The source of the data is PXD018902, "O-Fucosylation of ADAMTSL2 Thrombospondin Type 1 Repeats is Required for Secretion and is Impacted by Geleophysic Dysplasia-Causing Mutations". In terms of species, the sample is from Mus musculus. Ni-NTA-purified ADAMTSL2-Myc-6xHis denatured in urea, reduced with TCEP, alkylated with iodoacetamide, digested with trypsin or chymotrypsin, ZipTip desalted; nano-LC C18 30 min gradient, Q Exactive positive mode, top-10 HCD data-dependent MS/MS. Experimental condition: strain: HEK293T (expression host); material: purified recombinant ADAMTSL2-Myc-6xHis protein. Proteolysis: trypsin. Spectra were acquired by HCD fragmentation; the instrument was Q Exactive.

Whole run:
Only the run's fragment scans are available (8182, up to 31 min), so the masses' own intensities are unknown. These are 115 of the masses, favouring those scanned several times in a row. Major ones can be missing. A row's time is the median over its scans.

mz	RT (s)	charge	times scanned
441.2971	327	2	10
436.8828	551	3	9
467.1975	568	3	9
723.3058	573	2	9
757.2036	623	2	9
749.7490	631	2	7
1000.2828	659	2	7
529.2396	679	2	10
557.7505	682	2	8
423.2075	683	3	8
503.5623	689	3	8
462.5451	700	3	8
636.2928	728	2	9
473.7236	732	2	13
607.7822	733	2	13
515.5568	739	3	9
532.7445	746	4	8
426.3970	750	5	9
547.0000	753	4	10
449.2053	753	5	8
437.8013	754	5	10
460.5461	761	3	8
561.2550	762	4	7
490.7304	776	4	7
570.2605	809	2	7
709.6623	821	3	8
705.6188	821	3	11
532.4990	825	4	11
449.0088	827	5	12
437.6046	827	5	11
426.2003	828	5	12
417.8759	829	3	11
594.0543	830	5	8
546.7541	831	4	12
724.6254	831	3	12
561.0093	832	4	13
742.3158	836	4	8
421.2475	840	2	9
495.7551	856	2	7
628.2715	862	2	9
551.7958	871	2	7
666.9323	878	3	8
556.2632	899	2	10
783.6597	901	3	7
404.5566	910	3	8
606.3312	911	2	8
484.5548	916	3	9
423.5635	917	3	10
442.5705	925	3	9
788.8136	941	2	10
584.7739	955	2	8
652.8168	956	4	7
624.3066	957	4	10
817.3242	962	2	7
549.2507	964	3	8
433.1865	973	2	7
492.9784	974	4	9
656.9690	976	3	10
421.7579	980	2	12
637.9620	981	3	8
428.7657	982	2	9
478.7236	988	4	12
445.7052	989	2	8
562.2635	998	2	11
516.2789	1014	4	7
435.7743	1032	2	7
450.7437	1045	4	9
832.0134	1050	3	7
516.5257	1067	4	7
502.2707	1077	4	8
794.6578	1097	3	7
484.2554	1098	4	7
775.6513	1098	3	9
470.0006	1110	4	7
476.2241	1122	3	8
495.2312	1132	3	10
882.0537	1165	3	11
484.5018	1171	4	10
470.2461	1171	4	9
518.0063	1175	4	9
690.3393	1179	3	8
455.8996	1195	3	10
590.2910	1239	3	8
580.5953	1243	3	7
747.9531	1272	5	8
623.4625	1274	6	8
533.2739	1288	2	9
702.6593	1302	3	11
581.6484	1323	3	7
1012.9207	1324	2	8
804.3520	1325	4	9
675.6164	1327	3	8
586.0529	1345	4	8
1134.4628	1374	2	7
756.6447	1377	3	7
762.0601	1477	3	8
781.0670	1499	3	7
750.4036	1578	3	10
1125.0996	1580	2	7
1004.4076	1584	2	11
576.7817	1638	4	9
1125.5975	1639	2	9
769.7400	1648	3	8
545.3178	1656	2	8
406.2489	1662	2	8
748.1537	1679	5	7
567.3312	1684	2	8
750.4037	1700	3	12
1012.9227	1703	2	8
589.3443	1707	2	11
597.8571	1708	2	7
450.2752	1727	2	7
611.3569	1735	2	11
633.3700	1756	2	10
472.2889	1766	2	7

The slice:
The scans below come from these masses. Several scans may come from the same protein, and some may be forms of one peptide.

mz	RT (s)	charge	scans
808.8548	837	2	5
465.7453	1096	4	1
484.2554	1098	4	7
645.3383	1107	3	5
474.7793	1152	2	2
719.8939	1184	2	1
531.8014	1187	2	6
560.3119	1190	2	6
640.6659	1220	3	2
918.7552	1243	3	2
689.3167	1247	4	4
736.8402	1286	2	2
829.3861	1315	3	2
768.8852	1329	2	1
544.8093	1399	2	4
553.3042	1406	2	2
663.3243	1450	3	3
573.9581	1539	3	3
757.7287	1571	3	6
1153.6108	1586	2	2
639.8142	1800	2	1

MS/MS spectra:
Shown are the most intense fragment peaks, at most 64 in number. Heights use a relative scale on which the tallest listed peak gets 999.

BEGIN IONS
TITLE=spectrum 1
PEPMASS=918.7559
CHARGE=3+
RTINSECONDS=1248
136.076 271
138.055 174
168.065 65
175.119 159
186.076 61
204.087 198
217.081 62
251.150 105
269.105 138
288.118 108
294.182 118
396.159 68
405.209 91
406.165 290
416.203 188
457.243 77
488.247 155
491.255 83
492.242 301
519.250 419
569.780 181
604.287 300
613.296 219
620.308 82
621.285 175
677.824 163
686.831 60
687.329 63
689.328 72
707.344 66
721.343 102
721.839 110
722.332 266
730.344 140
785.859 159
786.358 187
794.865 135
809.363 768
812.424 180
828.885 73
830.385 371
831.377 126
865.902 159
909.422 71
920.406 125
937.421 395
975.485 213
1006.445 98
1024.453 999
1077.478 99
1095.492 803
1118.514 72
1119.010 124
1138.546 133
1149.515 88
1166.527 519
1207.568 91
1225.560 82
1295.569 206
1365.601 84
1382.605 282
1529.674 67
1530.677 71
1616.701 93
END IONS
Peak labels: {"175.119": "y1", "405.209": "y3", "492.242": "y4", "621.285": "y5", "722.332": "y6", "809.363": "y7", "937.421": "y8", "1024.453": "y9", "1095.492": "y10", "1166.527": "y11", "1295.569": "y12", "1382.605": "y13", "1529.674": "y14", "1616.701": "y15", "1118.514": "y20++", "269.105": "b2", "406.165": "b3", "519.250": "b4", "812.424": "b7", "975.485": "b8", "488.247": "b8++", "1138.546": "b9", "569.780": "b9++", "613.296": "b10++", "686.831": "b11++", "730.344": "b12++", "794.865": "b13++", "830.385": "b14++", "865.902": "b15++", "909.422": "b16++", "1006.445": "y9-H2O", "1077.478": "y10-H2O", "1207.568": "b10-H2O", "604.287": "b10-H2O++", "677.824": "b11-H2O++", "721.343": "b12-H2O++", "785.859": "b13-H2O++", "491.255": "a4", "217.081": "int(SE)", "251.150": "int(HL)", "288.118": "int(SEA)", "294.182": "int(PPV)", "457.243": "int(PPVY)", "620.308": "int(PPVYY)", "707.344": "int(PPVYYS)", "136.076": "imm. Y", "687.329": "b11++ isotope", "721.839": "b12-H2O++ isotope", "786.358": "b13-H2O++ isotope", "1119.010": "y20++ isotope", "1530.677": "y14 isotope"}
Call: MHHLPPVYYSFSEAASQSTESTER
Assignment confidence: almost certain
Source protein: ADAMTS-like protein 2 (Adamtsl2, Q7TSK7)

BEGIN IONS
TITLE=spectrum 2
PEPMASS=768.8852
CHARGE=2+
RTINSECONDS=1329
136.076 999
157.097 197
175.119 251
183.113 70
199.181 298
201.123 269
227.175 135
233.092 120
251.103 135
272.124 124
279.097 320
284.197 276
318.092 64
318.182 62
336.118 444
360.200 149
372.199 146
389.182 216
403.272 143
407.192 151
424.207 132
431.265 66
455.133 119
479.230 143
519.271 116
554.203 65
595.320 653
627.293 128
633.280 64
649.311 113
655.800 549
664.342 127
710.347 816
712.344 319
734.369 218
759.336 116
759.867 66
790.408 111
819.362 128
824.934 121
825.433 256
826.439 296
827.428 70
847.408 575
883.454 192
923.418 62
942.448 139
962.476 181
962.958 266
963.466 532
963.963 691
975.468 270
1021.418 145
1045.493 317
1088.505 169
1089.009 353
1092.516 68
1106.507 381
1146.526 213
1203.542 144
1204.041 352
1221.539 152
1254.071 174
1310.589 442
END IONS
Peak labels: {"175.119": "y1", "595.320": "y5", "710.347": "y6", "847.408": "y7", "424.207": "y7++", "975.468": "y8", "1106.507": "y9", "627.293": "y10++", "1310.589": "y11", "655.800": "y11++", "712.344": "y12++", "227.175": "b2", "284.197": "b3", "431.265": "b4", "827.428": "b7", "942.448": "b8", "479.230": "y8-H2O++", "199.181": "a2", "403.272": "a4", "183.113": "int(SL-H2O)", "201.123": "int(SL)", "318.182": "int(LGF)", "136.076": "imm. Y"}
Call: LLGFMQHN[Deamidated]GSLYR
Assignment confidence: almost certain
Source protein: ADAMTS-like protein 2 (Adamtsl2, Q7TSK7)

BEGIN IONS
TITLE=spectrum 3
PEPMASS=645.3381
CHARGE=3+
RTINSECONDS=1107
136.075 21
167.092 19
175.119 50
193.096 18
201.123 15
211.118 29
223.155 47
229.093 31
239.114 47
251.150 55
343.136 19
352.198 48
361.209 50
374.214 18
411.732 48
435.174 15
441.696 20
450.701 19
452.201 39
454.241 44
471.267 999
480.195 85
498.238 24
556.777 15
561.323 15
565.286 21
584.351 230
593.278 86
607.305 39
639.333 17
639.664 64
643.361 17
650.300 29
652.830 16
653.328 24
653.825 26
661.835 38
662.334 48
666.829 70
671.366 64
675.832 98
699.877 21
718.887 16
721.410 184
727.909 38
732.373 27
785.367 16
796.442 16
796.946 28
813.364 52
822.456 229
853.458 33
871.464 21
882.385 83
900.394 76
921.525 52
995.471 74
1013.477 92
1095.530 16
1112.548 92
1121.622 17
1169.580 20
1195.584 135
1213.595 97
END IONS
Peak labels: {"175.119": "y1", "374.214": "y4", "471.267": "y5", "584.351": "y6", "721.410": "y7", "361.209": "y7++", "822.456": "y8", "411.732": "y8++", "921.525": "y9", "561.323": "y11++", "671.366": "y13++", "727.909": "y14++", "796.442": "y15++", "853.458": "y16++", "229.093": "b2", "343.136": "b3", "480.195": "b4", "593.278": "b5", "650.300": "b6", "813.364": "b7", "900.394": "b8", "450.701": "b8++", "1013.477": "b9", "1112.548": "b10", "556.777": "b10++", "1213.595": "b11", "607.305": "b11++", "675.832": "b12++", "732.373": "b13++", "454.241": "y5-NH3", "882.385": "b8-H2O", "441.696": "b8-H2O++", "995.471": "b9-H2O", "498.238": "b9-H2O++", "1095.530": "b10-NH3", "1195.584": "b11-H2O", "666.829": "b12-H2O++", "452.201": "a4", "565.286": "a5", "785.367": "a7", "639.333": "prec-H2O+++", "639.664": "prec-NH3+++", "201.123": "int(SL)", "211.118": "int(TH-CO)", "223.155": "int(HL-CO)", "239.114": "int(TH)", "251.150": "int(HL)", "352.198": "int(THI)", "136.075": "imm. Y", "796.946": "y15++ isotope"}
Call: [Carbamidomethyl]-GNNHLGYSLVTHIPAGAR
Assignment confidence: more likely than not
Source protein: ADAMTS-like protein 2 (Adamtsl2, Q7TSK7), if the peptide is right

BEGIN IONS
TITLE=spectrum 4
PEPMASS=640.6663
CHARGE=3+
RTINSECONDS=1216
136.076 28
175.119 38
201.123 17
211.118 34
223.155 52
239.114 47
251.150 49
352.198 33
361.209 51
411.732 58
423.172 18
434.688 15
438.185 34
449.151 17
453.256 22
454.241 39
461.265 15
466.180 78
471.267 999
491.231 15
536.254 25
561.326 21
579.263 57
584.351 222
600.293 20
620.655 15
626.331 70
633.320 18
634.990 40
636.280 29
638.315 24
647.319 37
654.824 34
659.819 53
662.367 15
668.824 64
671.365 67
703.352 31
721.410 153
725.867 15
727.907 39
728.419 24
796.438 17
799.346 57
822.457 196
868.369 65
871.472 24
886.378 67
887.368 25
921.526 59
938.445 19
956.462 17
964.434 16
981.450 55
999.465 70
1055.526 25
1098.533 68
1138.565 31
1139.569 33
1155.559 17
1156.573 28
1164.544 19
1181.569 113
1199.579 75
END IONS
Peak labels: {"175.119": "y1", "471.267": "y5", "584.351": "y6", "721.410": "y7", "361.209": "y7++", "822.457": "y8", "411.732": "y8++", "921.526": "y9", "461.265": "y9++", "561.326": "y11++", "671.365": "y13++", "727.907": "y14++", "796.438": "y15++", "466.180": "b4", "579.263": "b5", "636.280": "b6", "799.346": "b7", "886.378": "b8", "999.465": "b9", "1098.533": "b10", "1199.579": "b11", "600.293": "b11++", "668.824": "b12++", "454.241": "y5-NH3", "662.367": "y13-H2O++", "449.151": "b4-NH3", "868.369": "b8-H2O", "434.688": "b8-H2O++", "981.450": "b9-H2O", "491.231": "b9-H2O++", "1181.569": "b11-H2O", "659.819": "b12-H2O++", "438.185": "a4", "634.990": "prec-NH3+++", "201.123": "int(SL)", "211.118": "int(TH-CO)", "223.155": "int(HL-CO)", "239.114": "int(TH)", "251.150": "int(HL)", "352.198": "int(THI)", "136.076": "imm. Y"}
Call: [Carbamyl]-GNNHLGYSLVTHIPAGAR
Assignment confidence: more likely than not
Source protein: ADAMTS-like protein 2 (Adamtsl2, Q7TSK7), if the peptide is right

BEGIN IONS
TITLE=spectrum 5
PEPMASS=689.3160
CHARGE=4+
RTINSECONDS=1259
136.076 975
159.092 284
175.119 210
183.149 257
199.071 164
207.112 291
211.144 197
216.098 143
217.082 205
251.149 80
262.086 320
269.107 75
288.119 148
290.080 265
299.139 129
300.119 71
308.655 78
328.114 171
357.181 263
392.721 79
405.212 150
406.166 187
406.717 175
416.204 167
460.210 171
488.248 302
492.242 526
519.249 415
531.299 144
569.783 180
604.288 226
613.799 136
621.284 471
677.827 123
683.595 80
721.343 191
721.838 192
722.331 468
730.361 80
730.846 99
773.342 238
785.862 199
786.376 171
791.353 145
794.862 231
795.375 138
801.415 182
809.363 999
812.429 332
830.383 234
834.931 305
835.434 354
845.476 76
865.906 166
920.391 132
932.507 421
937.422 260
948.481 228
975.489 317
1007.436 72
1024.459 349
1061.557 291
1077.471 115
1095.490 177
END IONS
Same neutral mass as scan 1, in a different charge state and at about the same time. Shared peaks include scan 1's y3, y4, y5, y6, y7, y8, y9 and y10.
Peak labels: {"175.119": "y1", "405.212": "y3", "492.242": "y4", "621.284": "y5", "722.331": "y6", "809.363": "y7", "937.422": "y8", "1024.459": "y9", "1095.490": "y10", "269.107": "b2", "406.166": "b3", "519.249": "b4", "308.655": "b5++", "357.181": "b6++", "812.429": "b7", "406.717": "b7++", "975.489": "b8", "488.248": "b8++", "569.783": "b9++", "794.862": "b13++", "830.383": "b14++", "865.906": "b15++", "791.353": "y7-H2O", "920.391": "y8-NH3", "460.210": "y8-H2O++", "1007.436": "y9-NH3", "1077.471": "y10-H2O", "604.288": "b10-H2O++", "677.827": "b11-H2O++", "721.343": "b12-H2O++", "785.862": "b13-H2O++", "183.149": "int(LP-CO)", "199.071": "int(SE-H2O)", "211.144": "int(LP)", "216.098": "int(SQ)", "217.082": "int(SE)", "251.149": "int(HL)", "288.119": "int(SEA)", "136.076": "imm. Y"}
Call: MHHLPPVYYSFSEAASQSTESTER
Assignment confidence: almost certain
Source protein: ADAMTS-like protein 2 (Adamtsl2, Q7TSK7)

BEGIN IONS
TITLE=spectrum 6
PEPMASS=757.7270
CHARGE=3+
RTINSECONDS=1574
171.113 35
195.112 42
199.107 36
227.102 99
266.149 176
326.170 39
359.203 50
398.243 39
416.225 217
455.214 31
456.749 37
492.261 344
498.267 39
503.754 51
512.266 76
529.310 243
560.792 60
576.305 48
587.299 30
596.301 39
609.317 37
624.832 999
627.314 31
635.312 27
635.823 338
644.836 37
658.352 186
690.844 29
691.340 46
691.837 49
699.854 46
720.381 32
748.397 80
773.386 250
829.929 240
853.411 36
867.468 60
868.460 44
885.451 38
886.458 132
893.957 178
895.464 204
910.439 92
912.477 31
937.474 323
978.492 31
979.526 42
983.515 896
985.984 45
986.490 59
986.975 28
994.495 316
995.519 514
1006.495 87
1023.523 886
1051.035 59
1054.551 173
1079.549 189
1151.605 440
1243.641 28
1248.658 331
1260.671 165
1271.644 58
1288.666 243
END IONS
Peak labels: none
Call: no reliable match

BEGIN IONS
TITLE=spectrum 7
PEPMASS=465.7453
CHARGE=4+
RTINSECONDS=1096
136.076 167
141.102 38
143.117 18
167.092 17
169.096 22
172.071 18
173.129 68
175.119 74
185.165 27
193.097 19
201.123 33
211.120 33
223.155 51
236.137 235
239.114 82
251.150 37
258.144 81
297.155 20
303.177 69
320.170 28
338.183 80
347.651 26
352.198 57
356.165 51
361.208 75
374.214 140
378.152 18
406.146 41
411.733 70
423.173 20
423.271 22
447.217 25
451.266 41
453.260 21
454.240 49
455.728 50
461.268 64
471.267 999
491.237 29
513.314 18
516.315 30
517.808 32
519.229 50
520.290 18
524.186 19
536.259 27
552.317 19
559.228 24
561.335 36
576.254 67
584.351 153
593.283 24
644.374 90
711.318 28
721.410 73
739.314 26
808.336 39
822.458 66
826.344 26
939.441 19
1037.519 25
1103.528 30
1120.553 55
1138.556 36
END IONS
Peak labels: none
Call: unassigned

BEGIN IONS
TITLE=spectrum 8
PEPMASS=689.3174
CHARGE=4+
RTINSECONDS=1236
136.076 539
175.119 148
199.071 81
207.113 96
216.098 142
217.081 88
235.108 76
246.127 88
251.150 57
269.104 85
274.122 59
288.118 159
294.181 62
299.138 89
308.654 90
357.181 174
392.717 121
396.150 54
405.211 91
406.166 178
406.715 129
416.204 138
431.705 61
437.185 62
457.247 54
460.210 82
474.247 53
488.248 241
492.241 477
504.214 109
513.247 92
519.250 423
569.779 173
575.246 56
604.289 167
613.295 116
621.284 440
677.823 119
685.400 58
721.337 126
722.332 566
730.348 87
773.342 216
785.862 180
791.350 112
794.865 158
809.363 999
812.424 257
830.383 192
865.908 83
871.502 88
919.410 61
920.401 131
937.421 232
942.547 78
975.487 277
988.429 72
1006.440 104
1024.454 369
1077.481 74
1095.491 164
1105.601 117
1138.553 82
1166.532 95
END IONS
The same neutral mass as scan 1, at another charge and at about the same time. Shared peaks include scan 1's y4, y5, y6, y7, y8, y9, y10 and y11.
Peak labels: {"175.119": "y1", "405.211": "y3", "492.241": "y4", "621.284": "y5", "722.332": "y6", "809.363": "y7", "937.421": "y8", "1024.454": "y9", "1095.491": "y10", "1166.532": "y11", "269.104": "b2", "406.166": "b3", "519.250": "b4", "308.654": "b5++", "357.181": "b6++", "812.424": "b7", "406.715": "b7++", "975.487": "b8", "488.248": "b8++", "1138.553": "b9", "569.779": "b9++", "613.295": "b10++", "730.348": "b12++", "794.865": "b13++", "830.383": "b14++", "865.908": "b15++", "791.350": "y7-H2O", "919.410": "y8-H2O", "920.401": "y8-NH3", "460.210": "y8-H2O++", "1006.440": "y9-H2O", "504.214": "y9-NH3++", "1077.481": "y10-H2O", "604.289": "b10-H2O++", "677.823": "b11-H2O++", "721.337": "b12-H2O++", "785.862": "b13-H2O++", "199.071": "int(SE-H2O)", "207.113": "int(SF-CO)", "216.098": "int(SQ)", "217.081": "int(SE)", "235.108": "int(SF)", "251.150": "int(HL)", "288.118": "int(SEA)", "294.181": "int(PPV)", "457.247": "int(PPVY)", "136.076": "imm. Y"}
Call: MHHLPPVYYSFSEAASQSTESTER
Assignment confidence: almost certain
Source protein: ADAMTS-like protein 2 (Adamtsl2, Q7TSK7)

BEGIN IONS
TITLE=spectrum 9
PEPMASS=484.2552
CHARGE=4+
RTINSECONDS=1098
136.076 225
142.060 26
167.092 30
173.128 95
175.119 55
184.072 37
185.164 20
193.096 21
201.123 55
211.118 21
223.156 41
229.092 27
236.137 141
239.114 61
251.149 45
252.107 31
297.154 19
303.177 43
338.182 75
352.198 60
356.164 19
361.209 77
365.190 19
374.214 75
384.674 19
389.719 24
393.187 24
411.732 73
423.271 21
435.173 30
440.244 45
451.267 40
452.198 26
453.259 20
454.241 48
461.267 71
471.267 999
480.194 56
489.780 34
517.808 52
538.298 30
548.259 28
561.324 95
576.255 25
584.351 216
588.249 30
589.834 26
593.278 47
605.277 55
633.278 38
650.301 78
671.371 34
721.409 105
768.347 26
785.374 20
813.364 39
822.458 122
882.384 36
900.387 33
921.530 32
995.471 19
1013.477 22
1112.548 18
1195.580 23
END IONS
Peak labels: {"175.119": "y1", "303.177": "y3", "374.214": "y4", "471.267": "y5", "236.137": "y5++", "584.351": "y6", "721.409": "y7", "361.209": "y7++", "822.458": "y8", "411.732": "y8++", "921.530": "y9", "461.267": "y9++", "517.808": "y10++", "561.324": "y11++", "671.371": "y13++", "229.092": "b2", "480.194": "b4", "593.278": "b5", "650.301": "b6", "813.364": "b7", "900.387": "b8", "1013.477": "b9", "1112.548": "b10", "454.241": "y5-NH3", "576.255": "b5-NH3", "633.278": "b6-NH3", "882.384": "b8-H2O", "995.471": "b9-H2O", "548.259": "b10-NH3++", "1195.580": "b11-H2O", "452.198": "a4", "173.128": "int(SL-CO)", "201.123": "int(SL)", "211.118": "int(TH-CO)", "223.156": "int(HL-CO)", "239.114": "int(TH)", "251.149": "int(HL)", "252.107": "int(NH)", "297.154": "int(PAGA)", "338.182": "int(VTH)", "352.198": "int(THI)", "365.190": "int(NHL)", "451.267": "int(LVTH)", "136.076": "imm. Y"}
Call: [Carbamidomethyl]-GNNHLGYSLVTHIPAGAR
Assignment confidence: more likely than not
Close rivals: GNNH[Carbamidomethyl]LGYSLVTHIPAGAR (less likely)
The peaks do not settle the modification site.
Source protein: ADAMTS-like protein 2 (Adamtsl2, Q7TSK7), if the peptide is right

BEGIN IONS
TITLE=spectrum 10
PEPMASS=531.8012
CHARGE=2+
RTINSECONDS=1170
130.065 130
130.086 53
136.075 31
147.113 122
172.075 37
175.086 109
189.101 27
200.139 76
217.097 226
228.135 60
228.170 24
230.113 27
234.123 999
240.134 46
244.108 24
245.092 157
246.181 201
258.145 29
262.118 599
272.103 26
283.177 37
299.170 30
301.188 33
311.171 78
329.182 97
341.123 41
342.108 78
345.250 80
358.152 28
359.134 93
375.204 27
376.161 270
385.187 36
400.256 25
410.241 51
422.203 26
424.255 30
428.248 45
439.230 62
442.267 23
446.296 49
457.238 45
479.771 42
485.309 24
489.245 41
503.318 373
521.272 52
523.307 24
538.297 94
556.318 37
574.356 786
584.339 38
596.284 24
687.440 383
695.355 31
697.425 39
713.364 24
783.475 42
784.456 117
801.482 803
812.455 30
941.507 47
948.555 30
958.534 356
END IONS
Peak labels: {"147.113": "y1", "246.181": "y2", "345.250": "y3", "446.296": "y4", "503.318": "y5", "574.356": "y6", "687.440": "y7", "801.482": "y8", "948.555": "y9", "262.118": "b2", "376.161": "b3", "489.245": "b4", "130.086": "y1-NH3", "228.170": "y2-H2O", "485.309": "y5-H2O", "783.475": "y8-H2O", "784.456": "y8-NH3", "244.108": "b2-H2O", "245.092": "b2-NH3", "358.152": "b3-H2O", "359.134": "b3-NH3", "234.123": "a2", "200.139": "int(NI-CO)", "228.135": "int(NI)", "230.113": "int(AGT)", "240.134": "int(GTV-H2O)", "258.145": "int(GTV)", "299.170": "int(NIA)", "329.182": "int(AGTV)", "375.204": "int(FNI)"}
Call: NFNIAGTVVK
Assignment confidence: almost certain
Source protein: ADAMTS-like protein 2 (Adamtsl2, Q7TSK7)

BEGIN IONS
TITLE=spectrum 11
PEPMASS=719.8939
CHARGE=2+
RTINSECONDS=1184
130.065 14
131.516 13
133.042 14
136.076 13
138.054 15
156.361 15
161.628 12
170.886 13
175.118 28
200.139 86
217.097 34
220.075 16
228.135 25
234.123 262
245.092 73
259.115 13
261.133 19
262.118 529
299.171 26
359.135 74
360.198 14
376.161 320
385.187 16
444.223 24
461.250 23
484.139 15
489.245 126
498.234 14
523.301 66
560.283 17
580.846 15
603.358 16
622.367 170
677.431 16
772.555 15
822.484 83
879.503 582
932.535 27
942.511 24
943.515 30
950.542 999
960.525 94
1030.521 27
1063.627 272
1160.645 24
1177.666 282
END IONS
Relative to scan 10, the neutral mass is about 376.19 Da heavier. Shared peaks include that scan's b2, b3 and b4. Moved by the same mass: scan 10's y1 to 523.301 (y3 here), y2 to 622.367 (y4 here), y4 to 822.484 (y6 here), y5 to 879.503 (y7 here), y6 to 950.542 (y8 here).
Peak labels: {"175.118": "y1", "523.301": "y3", "622.367": "y4", "822.484": "y6", "879.503": "y7", "950.542": "y8", "1063.627": "y9", "1177.666": "y10", "262.118": "b2", "376.161": "b3", "489.245": "b4", "560.283": "b5", "932.535": "y8-H2O", "1160.645": "y10-NH3", "245.092": "b2-NH3", "359.135": "b3-NH3", "234.123": "a2", "461.250": "a4", "200.139": "int(NI-CO)", "228.135": "int(NI)", "299.171": "int(NIA)", "136.076": "imm. Y"}
Call: NFNIAGTVVK[Carbamidomethyl]YR
Assignment confidence: more likely than not
Source protein: ADAMTS-like protein 2 (Adamtsl2, Q7TSK7), if the peptide is right

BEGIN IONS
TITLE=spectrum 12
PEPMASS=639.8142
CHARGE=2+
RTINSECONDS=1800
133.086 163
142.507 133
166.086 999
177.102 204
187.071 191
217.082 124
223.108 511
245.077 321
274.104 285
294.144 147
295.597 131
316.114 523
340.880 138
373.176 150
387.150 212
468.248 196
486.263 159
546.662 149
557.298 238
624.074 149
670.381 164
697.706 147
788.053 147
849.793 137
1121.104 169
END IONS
Peak labels: {"166.086": "y1", "223.108": "y2", "294.144": "y3", "274.104": "b3", "373.176": "b4", "486.263": "b5", "557.298": "b6", "670.381": "b7", "468.248": "b5-H2O", "187.071": "int(AD)", "217.082": "int(DE-CO)", "245.077": "int(DE)", "316.114": "int(ADE)", "387.150": "int(ADEA)"}
Call: SADVLALADEAGF
Assignment confidence: almost certain
Source protein: ADAMTS-like protein 2 (Adamtsl2, Q7TSK7)

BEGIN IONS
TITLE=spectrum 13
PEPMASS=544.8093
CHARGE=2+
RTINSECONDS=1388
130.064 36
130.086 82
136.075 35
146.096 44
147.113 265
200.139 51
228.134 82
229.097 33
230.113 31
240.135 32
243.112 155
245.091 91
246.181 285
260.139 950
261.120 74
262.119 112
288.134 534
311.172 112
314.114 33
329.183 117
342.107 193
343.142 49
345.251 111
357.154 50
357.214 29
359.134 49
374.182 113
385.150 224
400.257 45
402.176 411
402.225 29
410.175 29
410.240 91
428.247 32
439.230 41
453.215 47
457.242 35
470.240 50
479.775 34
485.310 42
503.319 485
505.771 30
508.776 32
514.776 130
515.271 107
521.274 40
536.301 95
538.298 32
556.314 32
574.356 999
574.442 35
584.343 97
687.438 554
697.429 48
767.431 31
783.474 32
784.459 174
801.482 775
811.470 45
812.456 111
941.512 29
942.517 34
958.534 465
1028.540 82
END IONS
Against scan 10, this peptide measures about 26.02 Da heavier. Shared peaks include that scan's y1, y2, y3, y5, y6, y7 and y8. Moved by the same mass: scan 10's b2 to 288.134, b3 to 402.176.
Peak labels: {"147.113": "y1", "246.181": "y2", "345.251": "y3", "503.319": "y5", "574.356": "y6", "687.438": "y7", "801.482": "y8", "288.134": "b2", "402.176": "b3", "130.086": "y1-NH3", "485.310": "y5-H2O", "783.474": "y8-H2O", "784.459": "y8-NH3", "385.150": "b3-NH3", "260.139": "a2", "374.182": "a3", "536.301": "prec-NH3++", "200.139": "int(NI-CO)", "228.134": "int(NI)", "230.113": "int(AGT)", "262.119": "int(FN)", "329.183": "int(AGTV)", "357.214": "int(GTVV)"}
Call: [Delta:H(2)C(2)]-NFNIAGTVVK
Assignment confidence: highly likely
Source protein: ADAMTS-like protein 2 (Adamtsl2, Q7TSK7)

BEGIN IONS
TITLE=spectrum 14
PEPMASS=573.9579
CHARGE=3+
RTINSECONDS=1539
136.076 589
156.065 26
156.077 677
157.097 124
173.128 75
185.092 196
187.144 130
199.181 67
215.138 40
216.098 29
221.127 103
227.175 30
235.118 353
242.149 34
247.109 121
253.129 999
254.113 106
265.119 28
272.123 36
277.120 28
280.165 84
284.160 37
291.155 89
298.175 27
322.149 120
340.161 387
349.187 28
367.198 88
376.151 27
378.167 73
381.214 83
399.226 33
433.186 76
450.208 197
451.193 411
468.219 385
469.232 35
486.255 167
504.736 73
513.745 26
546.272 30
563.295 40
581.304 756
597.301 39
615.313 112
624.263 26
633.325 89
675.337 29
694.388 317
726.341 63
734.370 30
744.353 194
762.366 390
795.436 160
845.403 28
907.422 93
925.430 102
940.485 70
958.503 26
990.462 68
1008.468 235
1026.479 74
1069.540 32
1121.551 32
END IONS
Peak labels: {"156.077": "y1", "253.129": "y2", "340.161": "y3", "468.219": "y4", "581.304": "y5", "291.155": "y5++", "694.388": "y6", "795.436": "y7", "958.503": "y8", "185.092": "b2", "272.123": "b3", "486.255": "b5", "633.325": "b6", "762.366": "b7", "925.430": "b8", "1026.479": "b9", "235.118": "y2-H2O", "322.149": "y3-H2O", "450.208": "y4-H2O", "451.193": "y4-NH3", "563.295": "y5-H2O", "940.485": "y8-H2O", "1069.540": "y9-H2O", "254.113": "b3-H2O", "367.198": "b4-H2O", "615.313": "b6-H2O", "744.353": "b7-H2O", "907.422": "b8-H2O", "1008.468": "b9-H2O", "1121.551": "b10-H2O", "157.097": "a2", "734.370": "a7", "187.144": "int(IT-CO)", "199.181": "int(LL-CO)", "215.138": "int(IT)", "216.098": "int(QS)", "227.175": "int(LL)", "242.149": "int(LQ)", "247.109": "int(YT-H2O)", "265.119": "int(YT)", "277.120": "int(FE)", "280.165": "int(PSI-H2O)", "298.175": "int(PSI)", "378.167": "int(TFE)", "399.226": "int(PSIT)", "675.337": "int(PSITFE)", "136.076": "imm. Y"}
Call: SPSITFEYTLLQSPH
Assignment confidence: almost certain
Source protein: ADAMTS-like protein 2 (Adamtsl2, Q7TSK7)

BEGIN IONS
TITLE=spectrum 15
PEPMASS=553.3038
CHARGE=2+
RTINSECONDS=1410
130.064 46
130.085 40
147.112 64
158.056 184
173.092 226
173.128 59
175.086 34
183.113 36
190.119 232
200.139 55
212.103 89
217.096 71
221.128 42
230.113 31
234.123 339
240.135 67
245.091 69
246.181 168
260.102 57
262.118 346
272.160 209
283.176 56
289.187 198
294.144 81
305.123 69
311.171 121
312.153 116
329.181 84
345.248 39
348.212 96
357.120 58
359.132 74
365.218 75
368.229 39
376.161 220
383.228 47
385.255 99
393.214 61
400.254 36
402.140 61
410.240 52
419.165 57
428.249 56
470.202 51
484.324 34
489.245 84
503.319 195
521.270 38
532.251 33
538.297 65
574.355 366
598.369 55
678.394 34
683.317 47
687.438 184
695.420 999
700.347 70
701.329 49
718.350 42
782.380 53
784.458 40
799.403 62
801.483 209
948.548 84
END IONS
Compared with scan 10, the neutral mass is about 43.01 Da heavier. Shared peaks include that scan's y1, y2, y3, y5, y6, y7, y8 and y9. Shifted by that mass: that scan's b2 to 305.123, b3 to 419.165, b4 to 532.251.
Peak labels: {"147.112": "y1", "246.181": "y2", "345.248": "y3", "503.319": "y5", "574.355": "y6", "687.438": "y7", "801.483": "y8", "948.548": "y9", "158.056": "b1", "305.123": "b2", "419.165": "b3", "532.251": "b4", "130.085": "y1-NH3", "784.458": "y8-NH3", "402.140": "b3-NH3", "212.103": "int(AGT-H2O)", "230.113": "int(AGT)", "329.181": "int(AGTV)"}
Call: [Carbamyl]-NFNIAGTVVK
Assignment confidence: highly likely
Source protein: ADAMTS-like protein 2 (Adamtsl2, Q7TSK7)

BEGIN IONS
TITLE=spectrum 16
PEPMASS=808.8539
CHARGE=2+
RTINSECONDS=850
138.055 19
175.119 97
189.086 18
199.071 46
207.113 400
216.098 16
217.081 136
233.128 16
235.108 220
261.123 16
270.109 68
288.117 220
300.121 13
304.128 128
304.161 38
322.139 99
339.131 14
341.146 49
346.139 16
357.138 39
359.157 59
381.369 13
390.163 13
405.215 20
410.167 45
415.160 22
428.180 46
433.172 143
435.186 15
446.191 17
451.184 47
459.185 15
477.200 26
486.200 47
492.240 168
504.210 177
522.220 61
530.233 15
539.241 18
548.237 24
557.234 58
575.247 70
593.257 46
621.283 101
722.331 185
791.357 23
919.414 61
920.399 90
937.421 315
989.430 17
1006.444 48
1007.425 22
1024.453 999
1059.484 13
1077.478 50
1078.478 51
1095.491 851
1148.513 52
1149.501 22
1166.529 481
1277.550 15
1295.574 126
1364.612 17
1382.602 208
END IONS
Relative to scan 5, this peptide measures about 1137.54 Da lighter. The peaks in common include that scan's y1, y4, y5, y6, y8, y9 and y10.
Peak labels: {"175.119": "y1", "304.161": "y2", "492.240": "y4", "621.283": "y5", "722.331": "y6", "937.421": "y8", "1024.453": "y9", "1095.491": "y10", "1166.529": "y11", "1295.574": "y12", "1382.602": "y13", "235.108": "b2", "322.139": "b3", "451.184": "b4", "522.220": "b5", "593.257": "b6", "791.357": "y7-H2O", "919.414": "y8-H2O", "920.399": "y8-NH3", "1006.444": "y9-H2O", "1007.425": "y9-NH3", "1077.478": "y10-H2O", "539.241": "y10-H2O++", "1148.513": "y11-H2O", "1149.501": "y11-NH3", "1277.550": "y12-H2O", "304.128": "b3-H2O", "433.172": "b4-H2O", "504.210": "b5-H2O", "575.247": "b6-H2O", "207.113": "a2", "189.086": "int(ST)", "199.071": "int(SE-H2O)", "216.098": "int(SQ)", "217.081": "int(SE)", "270.109": "int(SEA-H2O)", "288.117": "int(SEA)", "359.157": "int(SEAA)", "435.186": "int(FSEA)", "446.191": "int(QSTE)", "1078.478": "y10-H2O isotope"}
Call: SFSEAASQSTESTER
Assignment confidence: almost certain
Source protein: ADAMTS-like protein 2 (Adamtsl2, Q7TSK7)

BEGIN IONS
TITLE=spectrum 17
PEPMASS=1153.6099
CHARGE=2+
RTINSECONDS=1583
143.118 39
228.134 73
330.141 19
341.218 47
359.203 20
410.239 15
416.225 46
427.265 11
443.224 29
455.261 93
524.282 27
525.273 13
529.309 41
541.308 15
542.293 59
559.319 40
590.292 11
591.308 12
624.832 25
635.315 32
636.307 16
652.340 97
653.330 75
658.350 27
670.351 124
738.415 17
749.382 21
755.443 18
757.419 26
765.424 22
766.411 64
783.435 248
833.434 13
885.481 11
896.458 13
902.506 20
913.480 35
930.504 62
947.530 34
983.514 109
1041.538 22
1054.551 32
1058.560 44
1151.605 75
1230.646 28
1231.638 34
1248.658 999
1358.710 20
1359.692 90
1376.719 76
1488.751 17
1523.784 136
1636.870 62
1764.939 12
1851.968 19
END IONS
Peak labels: {"359.203": "y3", "416.225": "y4", "529.309": "y5", "658.350": "y6", "757.419": "y7", "983.514": "y9", "1054.551": "y10", "1151.605": "y11", "1248.658": "y12", "624.832": "y12++", "1376.719": "y13", "1523.784": "y14", "1636.870": "y15", "1764.939": "y16", "1851.968": "y17", "228.134": "b2", "341.218": "b3", "455.261": "b4", "542.293": "b5", "670.351": "b6", "783.435": "b7", "930.504": "b8", "1058.560": "b9", "1230.646": "y12-H2O", "1231.638": "y12-NH3", "1358.710": "y13-H2O", "1359.692": "y13-NH3", "524.282": "b5-H2O", "652.340": "b6-H2O", "653.330": "b6-NH3", "765.424": "b7-H2O", "766.411": "b7-NH3", "913.480": "b8-NH3", "1041.538": "b9-NH3", "143.118": "a1", "427.265": "a4", "755.443": "a7", "902.506": "a8", "330.141": "int(NSQ)", "443.224": "int(LNSQ)"}
Call: [Carbamidomethyl]-LGLNSQLFQPPAPEVELGPSR
Assignment confidence: about even
Source protein: ADAMTS-like protein 2 (Adamtsl2, Q7TSK7), if the peptide is right

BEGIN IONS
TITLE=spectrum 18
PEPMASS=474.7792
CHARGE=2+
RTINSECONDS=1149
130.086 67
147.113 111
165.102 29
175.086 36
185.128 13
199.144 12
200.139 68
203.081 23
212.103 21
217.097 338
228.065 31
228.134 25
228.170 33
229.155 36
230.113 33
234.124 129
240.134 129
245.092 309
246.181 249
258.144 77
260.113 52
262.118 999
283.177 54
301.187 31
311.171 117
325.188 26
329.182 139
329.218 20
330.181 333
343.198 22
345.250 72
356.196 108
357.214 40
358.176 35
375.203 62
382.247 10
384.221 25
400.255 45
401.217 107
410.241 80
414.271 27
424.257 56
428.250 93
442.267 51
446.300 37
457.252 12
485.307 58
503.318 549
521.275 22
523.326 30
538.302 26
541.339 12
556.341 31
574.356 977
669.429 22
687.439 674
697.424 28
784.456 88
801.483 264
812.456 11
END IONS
Against scan 10, the neutral mass is about 114.04 Da lighter. The peaks in common include scan 10's y1, y2, y3, y4, y5, y6, y7 and y8. Shifted by that mass: that scan's b3 to 262.118 (b2 here), b4 to 375.203 (b3 here).
Peak labels: {"147.113": "y1", "246.181": "y2", "345.250": "y3", "446.300": "y4", "503.318": "y5", "574.356": "y6", "687.439": "y7", "801.483": "y8", "262.118": "b2", "375.203": "b3", "130.086": "y1-NH3", "228.170": "y2-H2O", "229.155": "y2-NH3", "485.307": "y5-H2O", "556.341": "y6-H2O", "669.429": "y7-H2O", "784.456": "y8-NH3", "245.092": "b2-NH3", "358.176": "b3-NH3", "234.124": "a2", "185.128": "int(IA)", "199.144": "int(VV)", "200.139": "int(NI-CO)", "212.103": "int(AGT-H2O)", "228.134": "int(NI)", "230.113": "int(AGT)", "240.134": "int(GTV-H2O)", "258.144": "int(GTV)", "329.182": "int(AGTV)", "343.198": "int(IAGT)", "357.214": "int(GTVV)"}
Call: FNIAGTVVK
Assignment confidence: almost certain
Source protein: ADAMTS-like protein 2 (Adamtsl2, Q7TSK7)

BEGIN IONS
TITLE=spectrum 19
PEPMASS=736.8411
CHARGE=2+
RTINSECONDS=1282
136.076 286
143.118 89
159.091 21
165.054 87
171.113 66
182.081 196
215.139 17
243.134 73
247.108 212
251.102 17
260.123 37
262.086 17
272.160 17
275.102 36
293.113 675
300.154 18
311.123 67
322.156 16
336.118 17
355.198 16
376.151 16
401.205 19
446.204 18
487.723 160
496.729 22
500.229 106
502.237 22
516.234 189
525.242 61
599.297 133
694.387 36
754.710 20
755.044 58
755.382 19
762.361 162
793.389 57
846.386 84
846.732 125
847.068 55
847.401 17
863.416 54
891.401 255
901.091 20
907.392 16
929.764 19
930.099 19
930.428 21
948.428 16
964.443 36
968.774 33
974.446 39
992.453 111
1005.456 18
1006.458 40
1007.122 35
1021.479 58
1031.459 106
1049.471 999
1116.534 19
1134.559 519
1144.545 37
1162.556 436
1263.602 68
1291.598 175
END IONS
Peak labels: {"182.081": "y1", "311.123": "y2", "500.229": "b4", "599.297": "b5", "762.361": "b6", "891.401": "b7", "446.204": "b7++", "992.453": "b8", "496.729": "b8++", "1049.471": "b9", "525.242": "b9++", "1162.556": "b10", "1291.598": "b11", "293.113": "y2-H2O", "974.446": "b8-H2O", "487.723": "b8-H2O++", "1031.459": "b9-H2O", "516.234": "b9-H2O++", "1144.545": "b10-H2O", "1021.479": "a9", "1134.559": "a10", "1263.602": "a11", "143.118": "int(GI-CO)", "171.113": "int(GI)", "215.139": "int(IE-CO)", "243.134": "int(IE)", "272.160": "int(TGI)", "300.154": "int(GIE)", "401.205": "int(ETGI)", "136.076": "imm. Y"}
Call: RPMDVYETGIEY
Assignment confidence: almost certain
Source protein: ADAMTS-like protein 2 (Adamtsl2, Q7TSK7)

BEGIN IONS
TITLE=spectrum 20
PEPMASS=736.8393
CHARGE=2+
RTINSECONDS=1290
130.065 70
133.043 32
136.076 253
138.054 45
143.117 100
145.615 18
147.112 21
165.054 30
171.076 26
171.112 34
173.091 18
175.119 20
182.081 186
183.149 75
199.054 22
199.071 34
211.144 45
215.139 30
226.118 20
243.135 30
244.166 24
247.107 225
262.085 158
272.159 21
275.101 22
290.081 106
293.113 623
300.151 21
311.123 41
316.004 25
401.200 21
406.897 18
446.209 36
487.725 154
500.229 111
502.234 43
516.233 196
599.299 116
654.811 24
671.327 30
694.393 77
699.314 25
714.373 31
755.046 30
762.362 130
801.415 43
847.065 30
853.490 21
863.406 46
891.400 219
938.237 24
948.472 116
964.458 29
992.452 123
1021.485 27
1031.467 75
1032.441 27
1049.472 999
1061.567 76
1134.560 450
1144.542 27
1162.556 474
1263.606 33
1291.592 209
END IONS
The same precursor as scan 19 and at about the same time. The peaks in common include scan 19's b7, b7++, b8, b9, b10, b11, y1 and y2.
Peak labels: {"182.081": "y1", "311.123": "y2", "500.229": "b4", "599.299": "b5", "762.362": "b6", "891.400": "b7", "446.209": "b7++", "992.452": "b8", "1049.472": "b9", "1162.556": "b10", "1291.592": "b11", "293.113": "y2-H2O", "487.725": "b8-H2O++", "1031.467": "b9-H2O", "1032.441": "b9-NH3", "516.233": "b9-H2O++", "1144.542": "b10-H2O", "863.406": "a7", "964.458": "a8", "1134.560": "a10", "1263.606": "a11", "143.117": "int(GI-CO)", "171.112": "int(GI)", "215.139": "int(IE-CO)", "243.135": "int(IE)", "272.159": "int(TGI)", "401.200": "int(ETGI)", "136.076": "imm. Y"}
Call: RPMDVYETGIEY
Assignment confidence: almost certain
Source protein: ADAMTS-like protein 2 (Adamtsl2, Q7TSK7)

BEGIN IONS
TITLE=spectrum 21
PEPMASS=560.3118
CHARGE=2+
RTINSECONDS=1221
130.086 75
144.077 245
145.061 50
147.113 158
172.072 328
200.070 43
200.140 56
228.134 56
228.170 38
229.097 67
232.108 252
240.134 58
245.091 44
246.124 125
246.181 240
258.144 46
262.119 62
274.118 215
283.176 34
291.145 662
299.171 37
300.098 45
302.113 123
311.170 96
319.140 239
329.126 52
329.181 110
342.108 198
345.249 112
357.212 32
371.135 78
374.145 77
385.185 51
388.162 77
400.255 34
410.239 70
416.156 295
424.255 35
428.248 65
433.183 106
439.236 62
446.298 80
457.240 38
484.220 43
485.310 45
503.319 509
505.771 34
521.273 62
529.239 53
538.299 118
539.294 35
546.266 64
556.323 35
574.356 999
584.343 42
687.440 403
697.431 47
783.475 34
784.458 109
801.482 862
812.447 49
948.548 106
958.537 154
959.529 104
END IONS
Compared with scan 10, the neutral mass is about 57.02 Da heavier. Recurring here: that scan's y2, y3, y4, y5, y6, y7, y8 and y9. Moved by the same mass: scan 10's b2 to 319.140, b3 to 433.183, b4 to 546.266.
Peak labels: {"147.113": "y1", "246.181": "y2", "345.249": "y3", "446.298": "y4", "503.319": "y5", "574.356": "y6", "687.440": "y7", "801.482": "y8", "948.548": "y9", "172.072": "b1", "319.140": "b2", "433.183": "b3", "546.266": "b4", "130.086": "y1-NH3", "228.170": "y2-H2O", "485.310": "y5-H2O", "783.475": "y8-H2O", "784.458": "y8-NH3", "302.113": "b2-NH3", "416.156": "b3-NH3", "529.239": "b4-NH3", "144.077": "a1", "291.145": "a2", "200.140": "int(NI-CO)", "228.134": "int(NI)", "240.134": "int(GTV-H2O)", "258.144": "int(GTV)", "262.119": "int(FN)", "299.171": "int(NIA)", "329.181": "int(AGTV)", "357.212": "int(GTVV)"}
Call: [Carbamidomethyl]-NFNIAGTVVK
Assignment confidence: more likely than not
Source protein: ADAMTS-like protein 2 (Adamtsl2, Q7TSK7), if the peptide is right

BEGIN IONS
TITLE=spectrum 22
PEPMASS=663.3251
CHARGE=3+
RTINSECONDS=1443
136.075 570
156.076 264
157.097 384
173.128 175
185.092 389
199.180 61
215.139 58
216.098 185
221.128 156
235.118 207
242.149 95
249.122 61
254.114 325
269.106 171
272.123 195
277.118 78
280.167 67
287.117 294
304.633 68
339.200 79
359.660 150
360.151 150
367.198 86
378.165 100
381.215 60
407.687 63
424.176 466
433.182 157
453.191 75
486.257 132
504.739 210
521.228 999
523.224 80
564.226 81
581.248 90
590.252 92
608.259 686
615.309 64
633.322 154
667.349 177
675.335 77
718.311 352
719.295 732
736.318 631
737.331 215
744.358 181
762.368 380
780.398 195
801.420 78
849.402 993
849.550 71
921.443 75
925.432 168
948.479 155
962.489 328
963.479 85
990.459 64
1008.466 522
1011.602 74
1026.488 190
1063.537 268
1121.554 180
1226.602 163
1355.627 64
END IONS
Compared with scan 14, the neutral mass is about 268.10 Da heavier. Shared peaks include that scan's b2, b3, b5, b6, b7, b8, b9 and y1. Moved by the same mass: scan 14's y2 to 521.228 (y4 here), y3 to 608.259 (y5 here), y4 to 736.318 (y6 here), y5 to 849.402 (y7 here), y6 to 962.489 (y8 here).
Peak labels: {"156.076": "y1", "287.117": "y2", "424.176": "y3", "521.228": "y4", "608.259": "y5", "304.633": "y5++", "736.318": "y6", "849.402": "y7", "962.489": "y8", "1063.537": "y9", "1226.602": "y10", "1355.627": "y11", "185.092": "b2", "272.123": "b3", "486.257": "b5", "633.322": "b6", "762.368": "b7", "925.432": "b8", "1026.488": "b9", "269.106": "y2-H2O", "590.252": "y5-H2O", "718.311": "y6-H2O", "719.295": "y6-NH3", "359.660": "y6-H2O++", "360.151": "y6-NH3++", "254.114": "b3-H2O", "367.198": "b4-H2O", "615.309": "b6-H2O", "744.358": "b7-H2O", "1008.466": "b9-H2O", "1121.554": "b10-H2O", "157.097": "a2", "215.139": "int(IT)", "216.098": "int(QS)", "221.128": "int(TF-CO)", "235.118": "int(PH)", "242.149": "int(LQ)", "249.122": "int(TF)", "277.118": "int(FE)", "378.165": "int(TFE)", "453.191": "int(SPHM)", "675.335": "int(PSITFE)", "136.075": "imm. Y"}
Call: SPSITFEYTLLQSPHMH
Assignment confidence: highly likely
Source protein: ADAMTS-like protein 2 (Adamtsl2, Q7TSK7)

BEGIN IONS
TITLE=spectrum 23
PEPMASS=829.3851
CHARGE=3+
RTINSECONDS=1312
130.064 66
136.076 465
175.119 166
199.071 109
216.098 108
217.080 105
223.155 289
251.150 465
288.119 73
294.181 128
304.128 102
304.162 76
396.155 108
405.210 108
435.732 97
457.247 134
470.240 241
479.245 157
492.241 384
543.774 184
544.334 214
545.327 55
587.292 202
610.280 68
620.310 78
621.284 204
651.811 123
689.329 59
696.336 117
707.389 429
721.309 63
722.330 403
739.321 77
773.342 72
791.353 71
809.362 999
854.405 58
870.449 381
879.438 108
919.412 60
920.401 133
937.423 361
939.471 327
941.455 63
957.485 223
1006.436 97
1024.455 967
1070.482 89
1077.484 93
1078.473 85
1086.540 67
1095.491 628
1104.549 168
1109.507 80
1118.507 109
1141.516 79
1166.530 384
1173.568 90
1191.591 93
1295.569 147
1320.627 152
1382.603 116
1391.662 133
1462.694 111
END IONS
Compared with scan 5, this peptide measures about 268.10 Da lighter. The peaks in common include that scan's y3, y4, y5, y6, y7, y8, y9 and y10. Shifted by that mass, divided by the ion's charge: scan 5's b4 to 251.150 (b2 here), b8 to 707.389 (b6 here), b9++ to 435.732 (b7++ here), b14++ to 696.336 (b12++ here).
Peak labels: {"175.119": "y1", "304.162": "y2", "405.210": "y3", "492.241": "y4", "621.284": "y5", "722.330": "y6", "809.362": "y7", "937.423": "y8", "1024.455": "y9", "1095.491": "y10", "1166.530": "y11", "1295.569": "y12", "1382.603": "y13", "1118.507": "y20++", "251.150": "b2", "707.389": "b6", "870.449": "b7", "435.732": "b7++", "957.485": "b8", "479.245": "b8++", "1104.549": "b9", "1191.591": "b10", "1320.627": "b11", "1391.662": "b12", "696.336": "b12++", "1462.694": "b13", "791.353": "y7-H2O", "919.412": "y8-H2O", "920.401": "y8-NH3", "1006.436": "y9-H2O", "1077.484": "y10-H2O", "1078.473": "y10-NH3", "1109.507": "y20-H2O++", "939.471": "b8-H2O", "470.240": "b8-H2O++", "1086.540": "b9-H2O", "543.774": "b9-H2O++", "1173.568": "b10-H2O", "587.292": "b10-H2O++", "651.811": "b11-H2O++", "223.155": "a2", "199.071": "int(SE-H2O)", "216.098": "int(SQ)", "217.080": "int(SE)", "288.119": "int(SEA)", "294.181": "int(PPV)", "457.247": "int(PPVY)", "620.310": "int(PPVYY)", "136.076": "imm. Y"}
Call: HLPPVYYSFSEAASQSTESTER
Assignment confidence: almost certain
Source protein: ADAMTS-like protein 2 (Adamtsl2, Q7TSK7)

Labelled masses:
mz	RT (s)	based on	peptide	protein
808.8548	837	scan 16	SFSEAASQSTESTER	Adamtsl2
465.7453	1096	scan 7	not assigned	-
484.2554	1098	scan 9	[Carbamidomethyl]-GNNHLGYSLVTHIPAGAR (uncertain)	Adamtsl2, if the peptide is right
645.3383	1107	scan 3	[Carbamidomethyl]-GNNHLGYSLVTHIPAGAR (uncertain)	Adamtsl2, if the peptide is right
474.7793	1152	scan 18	FNIAGTVVK	Adamtsl2
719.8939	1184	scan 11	NFNIAGTVVK[Carbamidomethyl]YR (uncertain)	Adamtsl2, if the peptide is right
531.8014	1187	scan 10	NFNIAGTVVK	Adamtsl2
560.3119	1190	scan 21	[Carbamidomethyl]-NFNIAGTVVK (uncertain)	Adamtsl2, if the peptide is right
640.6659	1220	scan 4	[Carbamyl]-GNNHLGYSLVTHIPAGAR (uncertain)	Adamtsl2, if the peptide is right
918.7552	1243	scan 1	MHHLPPVYYSFSEAASQSTESTER	Adamtsl2
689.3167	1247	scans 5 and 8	MHHLPPVYYSFSEAASQSTESTER	Adamtsl2
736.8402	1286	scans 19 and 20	RPMDVYETGIEY	Adamtsl2
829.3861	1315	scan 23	HLPPVYYSFSEAASQSTESTER	Adamtsl2
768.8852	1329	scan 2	LLGFMQHN[Deamidated]GSLYR	Adamtsl2
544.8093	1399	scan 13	[Delta:H(2)C(2)]-NFNIAGTVVK	Adamtsl2
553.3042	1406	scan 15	[Carbamyl]-NFNIAGTVVK	Adamtsl2
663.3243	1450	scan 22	SPSITFEYTLLQSPHMH	Adamtsl2
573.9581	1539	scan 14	SPSITFEYTLLQSPH	Adamtsl2
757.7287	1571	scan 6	not assigned	-
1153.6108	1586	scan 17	[Carbamidomethyl]-LGLNSQLFQPPAPEVELGPSR (only a guess)	Adamtsl2, if the peptide is right
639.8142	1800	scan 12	SADVLALADEAGF	Adamtsl2

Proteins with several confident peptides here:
- Scans 1, 2, 5, 8, 10, 12, 13, 14, 15, 16, 18, 19, 20, 22 and 23: 10 peptides of ADAMTS-like protein 2 (Adamtsl2, Q7TSK7). These scans cover residues 250-262, 276-285, 288-299, 321-359 and 367-379 of its 957 residues. Scans 3, 4, 9, 11, 17 and 21 may belong here too.